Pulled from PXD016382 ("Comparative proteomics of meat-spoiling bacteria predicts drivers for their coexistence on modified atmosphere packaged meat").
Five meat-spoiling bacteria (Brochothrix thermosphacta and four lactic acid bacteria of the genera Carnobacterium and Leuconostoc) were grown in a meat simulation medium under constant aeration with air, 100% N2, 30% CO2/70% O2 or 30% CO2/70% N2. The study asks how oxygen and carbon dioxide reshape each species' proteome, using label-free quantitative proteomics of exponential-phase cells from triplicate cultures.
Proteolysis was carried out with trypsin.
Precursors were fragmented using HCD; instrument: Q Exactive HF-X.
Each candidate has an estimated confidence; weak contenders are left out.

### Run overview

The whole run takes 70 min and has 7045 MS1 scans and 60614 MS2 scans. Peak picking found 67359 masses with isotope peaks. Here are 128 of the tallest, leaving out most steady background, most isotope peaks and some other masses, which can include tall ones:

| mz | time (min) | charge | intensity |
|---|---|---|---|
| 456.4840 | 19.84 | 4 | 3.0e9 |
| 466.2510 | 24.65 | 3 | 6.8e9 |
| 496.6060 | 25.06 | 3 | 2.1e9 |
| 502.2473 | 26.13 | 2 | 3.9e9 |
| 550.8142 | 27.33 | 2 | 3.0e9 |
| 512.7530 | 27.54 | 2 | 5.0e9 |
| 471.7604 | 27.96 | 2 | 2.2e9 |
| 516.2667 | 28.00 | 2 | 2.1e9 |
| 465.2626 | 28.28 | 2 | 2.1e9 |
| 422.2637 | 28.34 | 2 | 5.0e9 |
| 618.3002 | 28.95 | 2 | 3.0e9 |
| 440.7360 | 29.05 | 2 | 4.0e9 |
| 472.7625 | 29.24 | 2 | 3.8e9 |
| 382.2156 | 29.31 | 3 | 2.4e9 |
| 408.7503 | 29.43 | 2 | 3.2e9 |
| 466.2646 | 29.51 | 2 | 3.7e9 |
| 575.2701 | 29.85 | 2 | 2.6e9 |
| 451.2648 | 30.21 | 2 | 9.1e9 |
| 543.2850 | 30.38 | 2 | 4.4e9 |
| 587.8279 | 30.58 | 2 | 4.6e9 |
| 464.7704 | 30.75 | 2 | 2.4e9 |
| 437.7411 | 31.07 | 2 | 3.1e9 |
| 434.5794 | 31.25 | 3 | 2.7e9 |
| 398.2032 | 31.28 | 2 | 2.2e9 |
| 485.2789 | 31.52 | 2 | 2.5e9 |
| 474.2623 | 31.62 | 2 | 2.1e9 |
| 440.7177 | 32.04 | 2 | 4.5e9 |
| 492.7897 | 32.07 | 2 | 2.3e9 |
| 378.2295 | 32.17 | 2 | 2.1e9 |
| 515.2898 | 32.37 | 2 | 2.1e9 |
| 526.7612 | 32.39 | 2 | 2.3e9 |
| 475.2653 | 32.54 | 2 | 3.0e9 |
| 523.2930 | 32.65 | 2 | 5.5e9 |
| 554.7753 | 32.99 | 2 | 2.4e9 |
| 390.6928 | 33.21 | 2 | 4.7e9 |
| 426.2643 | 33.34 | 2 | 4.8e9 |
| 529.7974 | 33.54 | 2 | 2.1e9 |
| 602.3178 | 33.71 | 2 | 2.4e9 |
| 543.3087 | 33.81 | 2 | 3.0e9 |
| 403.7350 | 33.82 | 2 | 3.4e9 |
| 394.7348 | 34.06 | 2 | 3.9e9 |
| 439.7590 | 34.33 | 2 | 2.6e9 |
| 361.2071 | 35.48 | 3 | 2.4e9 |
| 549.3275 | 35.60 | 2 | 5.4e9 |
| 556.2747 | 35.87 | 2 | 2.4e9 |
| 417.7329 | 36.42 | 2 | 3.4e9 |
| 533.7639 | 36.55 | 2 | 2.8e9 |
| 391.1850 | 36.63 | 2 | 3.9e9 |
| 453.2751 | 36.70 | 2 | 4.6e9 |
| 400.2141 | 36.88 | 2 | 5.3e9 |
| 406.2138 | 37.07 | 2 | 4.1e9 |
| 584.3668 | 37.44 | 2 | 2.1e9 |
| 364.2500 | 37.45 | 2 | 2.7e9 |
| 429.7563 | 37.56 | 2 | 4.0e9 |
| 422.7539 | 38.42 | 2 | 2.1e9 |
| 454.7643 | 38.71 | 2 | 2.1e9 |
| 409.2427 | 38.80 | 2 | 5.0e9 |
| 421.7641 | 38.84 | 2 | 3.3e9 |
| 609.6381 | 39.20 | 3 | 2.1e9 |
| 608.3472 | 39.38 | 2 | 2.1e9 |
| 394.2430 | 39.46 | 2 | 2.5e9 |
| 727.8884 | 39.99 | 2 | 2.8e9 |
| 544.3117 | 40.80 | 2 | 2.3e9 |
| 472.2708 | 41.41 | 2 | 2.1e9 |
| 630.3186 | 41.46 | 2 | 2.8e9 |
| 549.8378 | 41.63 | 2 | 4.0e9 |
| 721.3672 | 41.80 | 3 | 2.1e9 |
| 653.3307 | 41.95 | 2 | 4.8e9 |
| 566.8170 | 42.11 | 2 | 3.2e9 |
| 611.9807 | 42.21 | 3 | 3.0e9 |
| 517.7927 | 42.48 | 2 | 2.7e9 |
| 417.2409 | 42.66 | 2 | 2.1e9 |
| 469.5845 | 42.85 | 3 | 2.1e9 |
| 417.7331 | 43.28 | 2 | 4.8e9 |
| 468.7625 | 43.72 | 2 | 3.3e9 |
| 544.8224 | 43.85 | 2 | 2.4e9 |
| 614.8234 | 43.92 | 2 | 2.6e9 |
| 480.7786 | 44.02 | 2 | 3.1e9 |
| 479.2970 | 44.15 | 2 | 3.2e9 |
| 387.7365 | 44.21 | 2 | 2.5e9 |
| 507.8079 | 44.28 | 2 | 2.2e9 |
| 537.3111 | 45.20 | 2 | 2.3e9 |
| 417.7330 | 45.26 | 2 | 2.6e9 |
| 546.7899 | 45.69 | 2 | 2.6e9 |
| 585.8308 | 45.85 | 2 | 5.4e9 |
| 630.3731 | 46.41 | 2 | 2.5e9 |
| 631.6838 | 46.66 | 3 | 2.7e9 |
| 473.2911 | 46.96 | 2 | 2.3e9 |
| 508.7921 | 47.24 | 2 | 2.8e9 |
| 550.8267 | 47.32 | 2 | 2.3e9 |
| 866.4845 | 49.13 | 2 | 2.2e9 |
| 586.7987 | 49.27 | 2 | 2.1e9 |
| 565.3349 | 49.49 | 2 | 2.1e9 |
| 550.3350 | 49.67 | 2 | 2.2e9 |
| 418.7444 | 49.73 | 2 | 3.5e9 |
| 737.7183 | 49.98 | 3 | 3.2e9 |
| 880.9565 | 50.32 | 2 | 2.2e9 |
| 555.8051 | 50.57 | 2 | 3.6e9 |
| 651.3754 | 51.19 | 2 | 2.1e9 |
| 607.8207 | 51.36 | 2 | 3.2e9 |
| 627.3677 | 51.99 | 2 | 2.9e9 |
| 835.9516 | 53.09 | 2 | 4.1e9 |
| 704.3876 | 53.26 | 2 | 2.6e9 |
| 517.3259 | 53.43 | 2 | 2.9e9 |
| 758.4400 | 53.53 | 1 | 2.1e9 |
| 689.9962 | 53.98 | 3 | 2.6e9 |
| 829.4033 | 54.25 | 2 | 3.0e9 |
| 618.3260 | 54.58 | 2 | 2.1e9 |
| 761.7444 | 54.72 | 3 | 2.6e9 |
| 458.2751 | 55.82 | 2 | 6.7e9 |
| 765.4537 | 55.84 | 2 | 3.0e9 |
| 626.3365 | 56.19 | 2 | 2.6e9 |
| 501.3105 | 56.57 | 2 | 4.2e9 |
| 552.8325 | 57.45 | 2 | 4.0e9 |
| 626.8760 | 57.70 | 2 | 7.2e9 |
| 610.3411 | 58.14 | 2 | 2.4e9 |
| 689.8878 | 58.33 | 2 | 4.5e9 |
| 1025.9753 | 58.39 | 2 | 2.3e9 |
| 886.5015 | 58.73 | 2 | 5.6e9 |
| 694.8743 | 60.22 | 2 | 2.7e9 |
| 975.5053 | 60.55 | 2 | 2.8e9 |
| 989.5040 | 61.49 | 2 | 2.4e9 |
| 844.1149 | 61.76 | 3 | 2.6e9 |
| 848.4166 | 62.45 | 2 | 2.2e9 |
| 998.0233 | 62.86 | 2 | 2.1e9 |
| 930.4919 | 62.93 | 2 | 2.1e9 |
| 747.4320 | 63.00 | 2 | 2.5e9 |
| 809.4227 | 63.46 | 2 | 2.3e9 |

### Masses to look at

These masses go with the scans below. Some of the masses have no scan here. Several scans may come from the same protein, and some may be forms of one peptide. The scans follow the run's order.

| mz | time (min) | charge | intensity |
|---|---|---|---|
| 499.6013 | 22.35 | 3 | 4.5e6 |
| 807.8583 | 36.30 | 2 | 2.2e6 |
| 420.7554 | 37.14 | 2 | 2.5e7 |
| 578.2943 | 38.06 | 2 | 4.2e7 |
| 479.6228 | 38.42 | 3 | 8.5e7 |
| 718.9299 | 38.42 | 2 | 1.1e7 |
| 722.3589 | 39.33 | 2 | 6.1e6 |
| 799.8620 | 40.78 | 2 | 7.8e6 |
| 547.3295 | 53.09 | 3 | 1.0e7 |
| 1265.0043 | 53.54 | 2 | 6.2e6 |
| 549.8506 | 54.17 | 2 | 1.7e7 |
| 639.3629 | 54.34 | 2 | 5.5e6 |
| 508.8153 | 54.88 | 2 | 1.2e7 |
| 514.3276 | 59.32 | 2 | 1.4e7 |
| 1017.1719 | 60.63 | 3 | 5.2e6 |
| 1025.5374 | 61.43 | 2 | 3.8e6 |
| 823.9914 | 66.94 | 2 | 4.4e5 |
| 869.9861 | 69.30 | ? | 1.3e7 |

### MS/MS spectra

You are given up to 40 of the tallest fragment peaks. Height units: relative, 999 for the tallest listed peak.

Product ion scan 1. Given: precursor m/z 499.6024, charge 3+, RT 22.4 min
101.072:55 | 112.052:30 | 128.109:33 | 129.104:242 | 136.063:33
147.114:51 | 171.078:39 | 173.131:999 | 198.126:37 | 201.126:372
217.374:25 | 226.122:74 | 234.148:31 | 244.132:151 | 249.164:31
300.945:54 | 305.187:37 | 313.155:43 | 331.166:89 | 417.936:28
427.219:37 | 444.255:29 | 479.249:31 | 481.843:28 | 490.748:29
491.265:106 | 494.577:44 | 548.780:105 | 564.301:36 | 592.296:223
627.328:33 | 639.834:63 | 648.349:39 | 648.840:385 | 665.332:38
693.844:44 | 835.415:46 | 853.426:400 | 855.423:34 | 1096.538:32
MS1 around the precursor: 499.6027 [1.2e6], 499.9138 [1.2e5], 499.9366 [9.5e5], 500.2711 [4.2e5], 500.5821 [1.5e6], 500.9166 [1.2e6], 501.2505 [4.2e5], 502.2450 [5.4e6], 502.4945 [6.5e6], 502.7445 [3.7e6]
Candidate: unassigned

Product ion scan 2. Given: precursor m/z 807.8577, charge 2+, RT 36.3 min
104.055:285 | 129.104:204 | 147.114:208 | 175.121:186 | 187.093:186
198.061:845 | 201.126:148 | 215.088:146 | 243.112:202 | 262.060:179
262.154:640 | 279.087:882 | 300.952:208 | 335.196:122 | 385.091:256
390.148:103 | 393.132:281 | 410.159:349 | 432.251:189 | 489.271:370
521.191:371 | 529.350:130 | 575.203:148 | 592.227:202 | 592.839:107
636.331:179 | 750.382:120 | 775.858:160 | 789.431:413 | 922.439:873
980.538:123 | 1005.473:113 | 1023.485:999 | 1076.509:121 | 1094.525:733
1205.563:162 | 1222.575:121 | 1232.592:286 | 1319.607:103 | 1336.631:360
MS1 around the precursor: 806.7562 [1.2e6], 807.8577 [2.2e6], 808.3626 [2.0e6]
Candidate: MM[Oxidation]NQATN[Deamidated]GNFGGIDK (likely); M[Oxidation]MNQATN[Deamidated]GNFGGIDK (unlikely)
The peaks do not settle the modification site.
From: Signal recognition particle protein (ffh, A0ABM9V2M5)
Ions assigned (top candidate):
y10	1023.485
b2	279.087
y9	922.439
y11	1094.525
b4	521.191
y5	489.271
y13	1336.631
imm M	104.055
b3	393.132
y1	147.114
y1-H2O	129.104
b5	592.227
int. NQ	243.112
y4	432.251
y12-NH3	1205.563
p-CH4SO^2	775.858
b5-NH3	575.203
b2-CH4SO	215.088
y11-H2O	1076.509
y12	1222.575
y7	750.382
y10-H2O	1005.473
y13-NH3	1319.607
int. M[Oxidation]NQ	390.148

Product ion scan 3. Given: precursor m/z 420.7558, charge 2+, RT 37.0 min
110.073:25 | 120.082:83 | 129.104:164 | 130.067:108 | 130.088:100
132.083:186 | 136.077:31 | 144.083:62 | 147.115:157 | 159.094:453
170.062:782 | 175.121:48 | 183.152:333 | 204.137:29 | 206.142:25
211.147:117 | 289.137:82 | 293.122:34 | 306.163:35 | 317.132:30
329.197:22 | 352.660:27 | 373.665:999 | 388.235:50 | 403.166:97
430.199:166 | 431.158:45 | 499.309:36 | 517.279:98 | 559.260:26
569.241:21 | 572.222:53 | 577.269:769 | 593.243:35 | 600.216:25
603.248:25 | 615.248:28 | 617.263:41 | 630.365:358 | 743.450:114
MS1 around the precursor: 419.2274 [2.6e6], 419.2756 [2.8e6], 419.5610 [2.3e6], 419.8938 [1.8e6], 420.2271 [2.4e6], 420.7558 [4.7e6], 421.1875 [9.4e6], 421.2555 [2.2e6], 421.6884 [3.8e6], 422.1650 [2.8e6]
Candidate: PIIEVNR (confident)
From: Signal recognition particle protein (ffh, A0ABM9V2M5)
Ions assigned:
y5	630.365
a2	183.152
b2	211.147
y6	743.450
y4	517.279
y3	388.235
y1	175.121

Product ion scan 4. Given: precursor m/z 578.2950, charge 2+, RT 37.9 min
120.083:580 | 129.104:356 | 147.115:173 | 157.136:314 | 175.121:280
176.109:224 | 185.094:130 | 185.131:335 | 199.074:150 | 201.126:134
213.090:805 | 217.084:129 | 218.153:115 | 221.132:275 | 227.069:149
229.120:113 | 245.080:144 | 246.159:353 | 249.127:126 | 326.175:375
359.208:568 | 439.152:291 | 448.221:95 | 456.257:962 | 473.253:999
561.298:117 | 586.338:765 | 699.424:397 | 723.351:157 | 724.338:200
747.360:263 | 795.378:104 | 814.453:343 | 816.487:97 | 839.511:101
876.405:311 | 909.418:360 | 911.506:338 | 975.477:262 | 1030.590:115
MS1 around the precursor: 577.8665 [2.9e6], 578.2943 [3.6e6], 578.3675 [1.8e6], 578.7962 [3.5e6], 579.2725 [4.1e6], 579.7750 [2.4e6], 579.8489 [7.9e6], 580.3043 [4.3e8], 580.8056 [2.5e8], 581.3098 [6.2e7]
Candidate: EDPDLINPSR (confident)
From: Signal recognition particle protein (ffh, A0ABM9V2M5)
Ions assigned:
y4	473.253
y8^2	456.257
int. DP	213.090
y5	586.338
y3	359.208
y6	699.424
int. PDL	326.175
y7	814.453
y8	911.506
b4-H2O	439.152
y1	175.121
b2-H2O	227.069
b2	245.080
int. DL-CO	201.126
int. PS	185.094
a2	217.084
int. DL	229.120

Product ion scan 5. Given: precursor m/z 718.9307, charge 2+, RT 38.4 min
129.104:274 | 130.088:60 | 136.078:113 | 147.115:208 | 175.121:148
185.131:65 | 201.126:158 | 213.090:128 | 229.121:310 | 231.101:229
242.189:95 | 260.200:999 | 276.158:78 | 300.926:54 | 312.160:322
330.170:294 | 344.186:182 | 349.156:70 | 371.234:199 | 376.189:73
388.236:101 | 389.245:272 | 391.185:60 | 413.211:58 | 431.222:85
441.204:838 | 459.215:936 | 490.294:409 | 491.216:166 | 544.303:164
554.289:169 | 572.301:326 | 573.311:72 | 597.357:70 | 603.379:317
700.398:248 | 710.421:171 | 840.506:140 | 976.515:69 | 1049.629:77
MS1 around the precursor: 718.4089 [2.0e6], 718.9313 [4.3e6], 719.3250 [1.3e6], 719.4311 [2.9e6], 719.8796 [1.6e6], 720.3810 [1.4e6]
Candidate: LAAGAGRPIIEVNR (probable)
From: Signal recognition particle protein (ffh, A0ABM9V2M5)
Ions assigned:
y8-NH3^2	490.294
p-NH3^2	710.421
y1	175.121
y7	840.506
y3	388.236
b11	1049.629
b7	597.357
b2	185.131

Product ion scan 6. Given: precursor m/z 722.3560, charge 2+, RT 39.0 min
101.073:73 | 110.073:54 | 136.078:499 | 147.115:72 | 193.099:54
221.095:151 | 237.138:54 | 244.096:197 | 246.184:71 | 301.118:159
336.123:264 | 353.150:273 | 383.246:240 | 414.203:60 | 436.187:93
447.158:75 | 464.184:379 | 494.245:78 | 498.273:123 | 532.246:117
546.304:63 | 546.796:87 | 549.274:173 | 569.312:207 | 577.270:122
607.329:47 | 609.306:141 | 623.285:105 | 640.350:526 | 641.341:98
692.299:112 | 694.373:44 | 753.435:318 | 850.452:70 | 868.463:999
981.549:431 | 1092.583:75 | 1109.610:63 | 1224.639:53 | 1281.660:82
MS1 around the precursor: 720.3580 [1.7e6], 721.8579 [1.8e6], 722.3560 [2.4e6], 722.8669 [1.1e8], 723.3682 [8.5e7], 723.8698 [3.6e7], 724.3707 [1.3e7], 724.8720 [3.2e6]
Candidate: unidentified

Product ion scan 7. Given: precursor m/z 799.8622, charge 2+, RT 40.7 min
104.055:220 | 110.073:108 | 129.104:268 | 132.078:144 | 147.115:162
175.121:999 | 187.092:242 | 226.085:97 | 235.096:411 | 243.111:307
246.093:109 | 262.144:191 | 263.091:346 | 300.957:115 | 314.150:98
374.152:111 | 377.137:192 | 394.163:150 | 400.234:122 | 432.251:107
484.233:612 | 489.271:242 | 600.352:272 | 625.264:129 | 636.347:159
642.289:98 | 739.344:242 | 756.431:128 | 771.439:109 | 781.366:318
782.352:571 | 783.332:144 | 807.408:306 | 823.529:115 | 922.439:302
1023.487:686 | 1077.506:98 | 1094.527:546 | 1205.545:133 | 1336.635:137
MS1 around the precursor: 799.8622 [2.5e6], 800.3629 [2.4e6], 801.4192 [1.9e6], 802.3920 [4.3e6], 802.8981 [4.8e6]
Candidate: MMNQATN[Deamidated]GNFGGIDK (confident)
From: Signal recognition particle protein (ffh, A0ABM9V2M5)
Ions assigned:
y10	1023.487
y11	1094.527
a2	235.096
b2	263.091
int. NQ	243.111
y8	807.408
y9	922.439
y1-H2O	129.104
y5	489.271
imm M	104.055
b3	377.137
y2	262.144
y1	147.115
y6	636.347
y13	1336.635
y12-NH3	1205.545
int. MNQ	374.152
int. MN	246.093
y4	432.251
int. NQA	314.150
y11-NH3	1077.506

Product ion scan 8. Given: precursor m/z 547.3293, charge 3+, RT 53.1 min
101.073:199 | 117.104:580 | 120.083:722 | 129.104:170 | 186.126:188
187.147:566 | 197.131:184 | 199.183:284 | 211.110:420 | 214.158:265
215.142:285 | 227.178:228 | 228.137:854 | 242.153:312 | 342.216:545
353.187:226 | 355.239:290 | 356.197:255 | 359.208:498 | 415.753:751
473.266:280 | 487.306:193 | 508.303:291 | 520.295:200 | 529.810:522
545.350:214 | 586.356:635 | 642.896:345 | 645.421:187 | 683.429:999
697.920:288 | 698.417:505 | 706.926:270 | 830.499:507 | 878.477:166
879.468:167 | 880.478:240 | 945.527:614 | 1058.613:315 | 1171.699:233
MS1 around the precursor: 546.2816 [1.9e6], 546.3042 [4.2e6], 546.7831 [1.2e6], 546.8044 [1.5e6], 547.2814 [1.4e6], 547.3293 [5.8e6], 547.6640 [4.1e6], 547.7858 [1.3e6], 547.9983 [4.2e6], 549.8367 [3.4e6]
Candidate: VQQLLIDFPVKPSR (confident)
From: HAD family phosphatase (KIJ12_06050, A0A9Q3SY24)
Ions assigned:
y6	683.429
b2	228.137
y7^2	415.753
imm F	120.083
y10^2	586.356
y8	945.527
y6^2	342.216
y9^2	529.810
y7	830.499
y12-NH3^2	698.417
y3	359.208
b2-NH3	211.110
y11^2	642.896
y9	1058.613
int. QL	242.153
int. QLL	355.239
y12-H2O^2	697.920
int. LL-CO	199.183
y8^2	473.266
y12^2	706.926
int. QL-CO	214.158
b3	356.197
y10	1171.699
int. LL	227.178
imm Q	101.073
y4	487.306
int. PV	197.131

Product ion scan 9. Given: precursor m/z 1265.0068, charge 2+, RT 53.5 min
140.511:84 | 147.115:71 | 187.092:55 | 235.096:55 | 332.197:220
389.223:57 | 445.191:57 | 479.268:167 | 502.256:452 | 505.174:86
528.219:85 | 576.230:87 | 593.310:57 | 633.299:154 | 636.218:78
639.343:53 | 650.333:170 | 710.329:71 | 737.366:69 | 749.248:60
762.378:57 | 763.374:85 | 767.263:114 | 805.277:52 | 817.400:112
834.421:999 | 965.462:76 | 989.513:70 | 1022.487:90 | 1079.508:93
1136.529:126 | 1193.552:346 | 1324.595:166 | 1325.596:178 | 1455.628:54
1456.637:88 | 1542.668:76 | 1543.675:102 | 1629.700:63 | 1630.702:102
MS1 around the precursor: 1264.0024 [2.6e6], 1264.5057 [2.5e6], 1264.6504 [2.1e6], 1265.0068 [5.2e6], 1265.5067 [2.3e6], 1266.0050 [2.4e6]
Candidate: MMGGSGMDMSSMMGGGGMPSGNFGQK picked at isotope +2 (confident)
From: Signal recognition particle protein (ffh, A0ABM9V2M5)
Ions assigned:
y8	834.421
y13	1193.552
y3	332.197
y14 13C	1325.596
y6	650.333
y4	479.268
y14	1324.595
y12	1136.529
b8	767.263
y8-NH3	817.400
y16 13C	1543.675
y17 13C	1630.702
y11	1079.508
y10	1022.487
y15 13C	1456.637
y16	1542.668
y9	965.462
y1	147.115
y7	737.366
y17	1629.700
b8-H2O	749.248
y5	593.310
a2	235.096
y15	1455.628

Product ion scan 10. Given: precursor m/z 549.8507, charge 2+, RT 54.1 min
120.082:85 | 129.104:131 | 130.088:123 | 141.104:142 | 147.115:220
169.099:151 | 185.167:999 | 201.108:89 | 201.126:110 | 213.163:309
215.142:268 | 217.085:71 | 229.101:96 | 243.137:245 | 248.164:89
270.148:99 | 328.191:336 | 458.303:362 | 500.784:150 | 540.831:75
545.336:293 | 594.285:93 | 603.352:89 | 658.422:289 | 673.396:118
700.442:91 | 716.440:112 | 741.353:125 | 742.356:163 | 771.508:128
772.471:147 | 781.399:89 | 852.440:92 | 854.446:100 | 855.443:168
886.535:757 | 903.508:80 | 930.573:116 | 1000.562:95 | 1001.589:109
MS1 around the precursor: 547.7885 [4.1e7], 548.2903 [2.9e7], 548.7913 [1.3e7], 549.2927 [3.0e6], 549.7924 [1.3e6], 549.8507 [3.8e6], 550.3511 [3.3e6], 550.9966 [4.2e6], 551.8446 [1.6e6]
Candidate: LVDIISPLTK (confident)
From: Phosphatidylglycerol lysyltransferase (mprF, A0A9Q3XVN9)
Ions assigned:
a2	185.167
y8	886.535
y4	458.303
b3	328.191
b2	213.163
y5	545.336
y6	658.422
int. LT	215.142
y1	147.115
y1-H2O	129.104
y7	771.508
y1-NH3	130.088
int. IS	201.126
y2	248.164

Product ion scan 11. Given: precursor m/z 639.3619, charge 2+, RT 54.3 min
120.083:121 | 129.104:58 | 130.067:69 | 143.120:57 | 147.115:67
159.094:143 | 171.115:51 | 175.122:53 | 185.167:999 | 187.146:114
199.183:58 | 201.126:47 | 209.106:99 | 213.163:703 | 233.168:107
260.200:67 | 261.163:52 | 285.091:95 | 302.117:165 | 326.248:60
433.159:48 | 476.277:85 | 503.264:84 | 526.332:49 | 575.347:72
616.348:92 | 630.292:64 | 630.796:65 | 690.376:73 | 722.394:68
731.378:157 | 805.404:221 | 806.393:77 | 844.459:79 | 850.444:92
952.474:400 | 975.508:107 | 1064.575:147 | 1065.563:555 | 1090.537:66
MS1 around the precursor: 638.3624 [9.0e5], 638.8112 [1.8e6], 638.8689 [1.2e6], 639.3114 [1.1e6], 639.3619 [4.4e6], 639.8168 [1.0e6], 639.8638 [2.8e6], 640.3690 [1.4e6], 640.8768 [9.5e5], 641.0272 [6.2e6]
Candidate: VIIFDDVSEIK (probable); VILFDDVSEIK (unlikely)
Leucine and isoleucine cannot be told apart here.
From: HAD family phosphatase (KIJ12_06050, A0A9Q3SY24)
Ions assigned (top candidate):
a2	185.167
b2	213.163
y9	1065.563
y8	952.474
y7	805.404
imm F	120.083
int. IF-CO	233.168
y4	476.277
y6	690.376
y5	575.347
y1	147.115
y2	260.200
b3	326.248
y1-H2O	129.104
int. IF	261.163

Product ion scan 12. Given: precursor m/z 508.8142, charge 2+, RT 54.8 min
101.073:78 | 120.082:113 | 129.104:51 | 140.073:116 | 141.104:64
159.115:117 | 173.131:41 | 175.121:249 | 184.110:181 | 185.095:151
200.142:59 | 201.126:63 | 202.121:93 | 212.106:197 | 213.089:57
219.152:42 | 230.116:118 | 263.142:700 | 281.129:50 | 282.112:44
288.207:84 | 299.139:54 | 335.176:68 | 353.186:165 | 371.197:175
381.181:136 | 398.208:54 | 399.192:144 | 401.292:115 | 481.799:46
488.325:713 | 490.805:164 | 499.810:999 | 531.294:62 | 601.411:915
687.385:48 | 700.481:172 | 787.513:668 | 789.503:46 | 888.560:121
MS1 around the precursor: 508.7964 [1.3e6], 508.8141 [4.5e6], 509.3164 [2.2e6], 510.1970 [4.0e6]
Candidate: QTSVLSLLR (confident)
From: Phosphatidylglycerol lysyltransferase (mprF, A0A9Q3XVN9)
Ions assigned:
p-H2O^2	499.810
y5	601.411
y4	488.325
y7	787.513
y1	175.121
b2-H2O	212.106
y6	700.481
b4-NH3	399.192
y8	888.560
b2	230.116
y3	401.292
a2	202.121
y2	288.207
a1	101.073
int. LS	201.126
b2-NH3	213.089
b3-H2O	299.139
b4-H2O	398.208
int. LS-CO	173.131

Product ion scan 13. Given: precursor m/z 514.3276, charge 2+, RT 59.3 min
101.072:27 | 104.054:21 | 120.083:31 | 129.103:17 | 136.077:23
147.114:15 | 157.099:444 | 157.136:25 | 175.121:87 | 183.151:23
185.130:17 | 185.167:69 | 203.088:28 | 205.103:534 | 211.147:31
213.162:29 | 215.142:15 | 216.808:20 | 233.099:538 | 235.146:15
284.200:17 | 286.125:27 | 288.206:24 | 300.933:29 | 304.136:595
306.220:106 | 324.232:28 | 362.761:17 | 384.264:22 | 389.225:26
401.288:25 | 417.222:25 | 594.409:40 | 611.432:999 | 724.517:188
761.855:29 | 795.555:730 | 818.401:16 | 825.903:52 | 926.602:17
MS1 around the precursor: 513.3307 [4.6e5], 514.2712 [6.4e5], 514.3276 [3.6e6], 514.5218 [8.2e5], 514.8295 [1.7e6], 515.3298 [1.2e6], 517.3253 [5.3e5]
Candidate: TMALPILLR (confident)
From: HAD family phosphatase (KIJ12_06050, A0A9Q3SY24)
Ions assigned:
y5	611.432
y7	795.555
b3	304.136
b2	233.099
a2	205.103
y6	724.517
y5^2	306.220
y1	175.121
y5-NH3	594.409
int. LP	211.147
int. MA	203.088
int. LPI	324.232
b3-H2O	286.125
a4	389.225
b4	417.222
y3	401.288
int. AL-CO	157.136
y2	288.206
int. LP-CO	183.151
y3-NH3	384.264
imm M	104.054
int. AL	185.130
y6^2	362.761
y8	926.602

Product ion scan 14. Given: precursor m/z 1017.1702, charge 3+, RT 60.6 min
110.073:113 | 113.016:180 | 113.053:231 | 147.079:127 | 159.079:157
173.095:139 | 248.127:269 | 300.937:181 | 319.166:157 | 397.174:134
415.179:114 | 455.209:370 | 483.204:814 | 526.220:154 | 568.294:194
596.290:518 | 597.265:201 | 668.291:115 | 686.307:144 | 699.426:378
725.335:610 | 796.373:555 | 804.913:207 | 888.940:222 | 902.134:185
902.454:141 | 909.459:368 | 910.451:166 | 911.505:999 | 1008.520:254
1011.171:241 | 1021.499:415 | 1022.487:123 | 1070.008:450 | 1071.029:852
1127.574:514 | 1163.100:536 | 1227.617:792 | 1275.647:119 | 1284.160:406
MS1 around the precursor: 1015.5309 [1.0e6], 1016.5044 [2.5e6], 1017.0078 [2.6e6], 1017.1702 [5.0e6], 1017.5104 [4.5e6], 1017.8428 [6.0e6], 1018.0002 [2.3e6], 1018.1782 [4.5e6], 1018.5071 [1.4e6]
Candidate: [Gln->pyro-Glu]-QFSHLEAIVNSMTPAEREDPDLINPSR (probable)
From: Signal recognition particle protein (ffh, A0ABM9V2M5)
Ions assigned:
y8	911.505
y19^2	1071.029
b4	483.204
y22^2	1227.617
b6	725.335
b7	796.373
y21^2	1163.100
b5	596.290
y20^2	1127.574
b19^2	1070.008
y18^2	1021.499
y23^2	1284.160
y6	699.426
a4	455.209
b8	909.459
b9	1008.520
p-H2O^3	1011.171
y14^2	804.913
a5	568.294
y24^3	902.134
y23-NH3^2	1275.647
imm H	110.073

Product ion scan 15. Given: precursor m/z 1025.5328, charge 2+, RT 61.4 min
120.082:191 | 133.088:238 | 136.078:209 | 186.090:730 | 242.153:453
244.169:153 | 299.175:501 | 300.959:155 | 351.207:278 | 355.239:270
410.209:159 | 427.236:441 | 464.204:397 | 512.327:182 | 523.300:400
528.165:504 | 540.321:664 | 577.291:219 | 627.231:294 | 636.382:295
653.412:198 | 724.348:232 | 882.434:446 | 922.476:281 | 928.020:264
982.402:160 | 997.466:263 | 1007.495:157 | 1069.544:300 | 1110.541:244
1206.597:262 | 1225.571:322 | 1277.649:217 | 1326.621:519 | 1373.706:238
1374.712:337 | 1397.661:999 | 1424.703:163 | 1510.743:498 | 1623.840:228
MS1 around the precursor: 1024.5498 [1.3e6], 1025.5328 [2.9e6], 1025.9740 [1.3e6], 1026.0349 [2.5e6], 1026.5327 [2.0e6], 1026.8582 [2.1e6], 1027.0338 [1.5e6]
Candidate: ANIQLIATDLDGTFLSDDK (confident)
From: HAD family phosphatase (KIJ12_06050, A0A9Q3SY24)
Ions assigned:
y13	1397.661
b2	186.090
b5	540.321
y12	1326.621
b3	299.175
y14	1510.743
int. IQ	242.153
y8	882.434
b4	427.236
y4	464.204
y11	1225.571
b6-NH3	636.382
int. IQL	355.239
y9	997.466
y10	1110.541
y15	1623.840
y5	577.291
b6	653.412
imm F	120.082
a5	512.327
b4-NH3	410.209

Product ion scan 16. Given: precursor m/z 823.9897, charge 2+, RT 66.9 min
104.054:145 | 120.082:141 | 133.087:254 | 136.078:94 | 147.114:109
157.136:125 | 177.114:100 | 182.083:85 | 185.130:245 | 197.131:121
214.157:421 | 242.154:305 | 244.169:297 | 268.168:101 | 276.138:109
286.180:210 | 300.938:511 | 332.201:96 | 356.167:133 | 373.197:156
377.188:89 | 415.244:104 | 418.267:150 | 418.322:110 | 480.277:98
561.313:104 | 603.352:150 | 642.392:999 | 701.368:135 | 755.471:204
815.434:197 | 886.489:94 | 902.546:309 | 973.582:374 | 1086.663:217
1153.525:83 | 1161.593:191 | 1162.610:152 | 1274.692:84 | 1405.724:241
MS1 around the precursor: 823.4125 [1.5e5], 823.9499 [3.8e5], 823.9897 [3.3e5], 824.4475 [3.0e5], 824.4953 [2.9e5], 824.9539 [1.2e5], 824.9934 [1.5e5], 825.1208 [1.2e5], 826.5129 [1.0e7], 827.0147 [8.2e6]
Candidate: ALTFQLAFIPGDIIK (confident)
From: Biotin transporter (C122C_1106, A0ABP2BDN4)
Ions assigned:
y6	642.392
int. QL-CO	214.157
y9	973.582
y8	902.546
int. QL	242.154
b2	185.130
y10	1086.663
b3	286.180
y7	755.471
imm F	120.082
a2	157.136
int. FQ	276.138
y1	147.114
b4-H2O	415.244
b5	561.313
b3-H2O	268.168
int. LAF	332.201
int. TFQ	377.188
b12	1274.692

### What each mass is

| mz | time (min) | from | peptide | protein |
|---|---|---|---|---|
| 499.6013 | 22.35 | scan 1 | unknown | - |
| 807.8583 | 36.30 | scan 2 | MM[Oxidation]NQATN[Deamidated]GNFGGIDK (site uncertain) | ffh |
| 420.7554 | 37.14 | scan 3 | PIIEVNR | ffh |
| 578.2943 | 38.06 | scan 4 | EDPDLINPSR | ffh |
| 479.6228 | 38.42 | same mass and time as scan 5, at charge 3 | LAAGAGRPIIEVNR | ffh |
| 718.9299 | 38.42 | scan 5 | LAAGAGRPIIEVNR | ffh |
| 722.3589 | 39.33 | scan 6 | unknown | - |
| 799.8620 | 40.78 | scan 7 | MMNQATN[Deamidated]GNFGGIDK | ffh |
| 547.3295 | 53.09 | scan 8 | VQQLLIDFPVKPSR | HAD family phosphatase (A0A9Q3SY24) |
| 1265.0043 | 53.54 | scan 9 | MMGGSGMDMSSMMGGGGMPSGNFGQK picked at isotope +2 | ffh |
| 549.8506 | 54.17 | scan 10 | LVDIISPLTK | mprF |
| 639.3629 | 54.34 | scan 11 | VIIFDDVSEIK | HAD family phosphatase (A0A9Q3SY24) |
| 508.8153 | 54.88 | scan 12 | QTSVLSLLR | mprF |
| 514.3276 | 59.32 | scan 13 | TMALPILLR | HAD family phosphatase (A0A9Q3SY24) |
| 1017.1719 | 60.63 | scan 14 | [Gln->pyro-Glu]-QFSHLEAIVNSMTPAEREDPDLINPSR | ffh |
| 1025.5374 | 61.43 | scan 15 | ANIQLIATDLDGTFLSDDK | HAD family phosphatase (A0A9Q3SY24) |
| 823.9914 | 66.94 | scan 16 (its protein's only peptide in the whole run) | ALTFQLAFIPGDIIK | Biotin transporter (A0ABP2BDN4) (rests on one peptide) |
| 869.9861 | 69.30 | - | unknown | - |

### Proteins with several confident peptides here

- Scans 2, 3, 4, 5, 7, 9 and 14: 6 peptides of Signal recognition particle protein (ffh, A0ABM9V2M5). These scans cover residues 372-398, 402-415 and 426-466 of its 489 residues.
- Scans 8, 11, 13 and 15: 4 peptides of HAD family phosphatase (KIJ12_06050, A0A9Q3SY24). These scans cover residues 2-20, 86-108 and 139-149 of its 267 residues.
- Scans 10 and 12: 2 peptides of Phosphatidylglycerol lysyltransferase (mprF, A0A9Q3XVN9). These scans cover residues 75-83 and 188-197 of its 343 residues.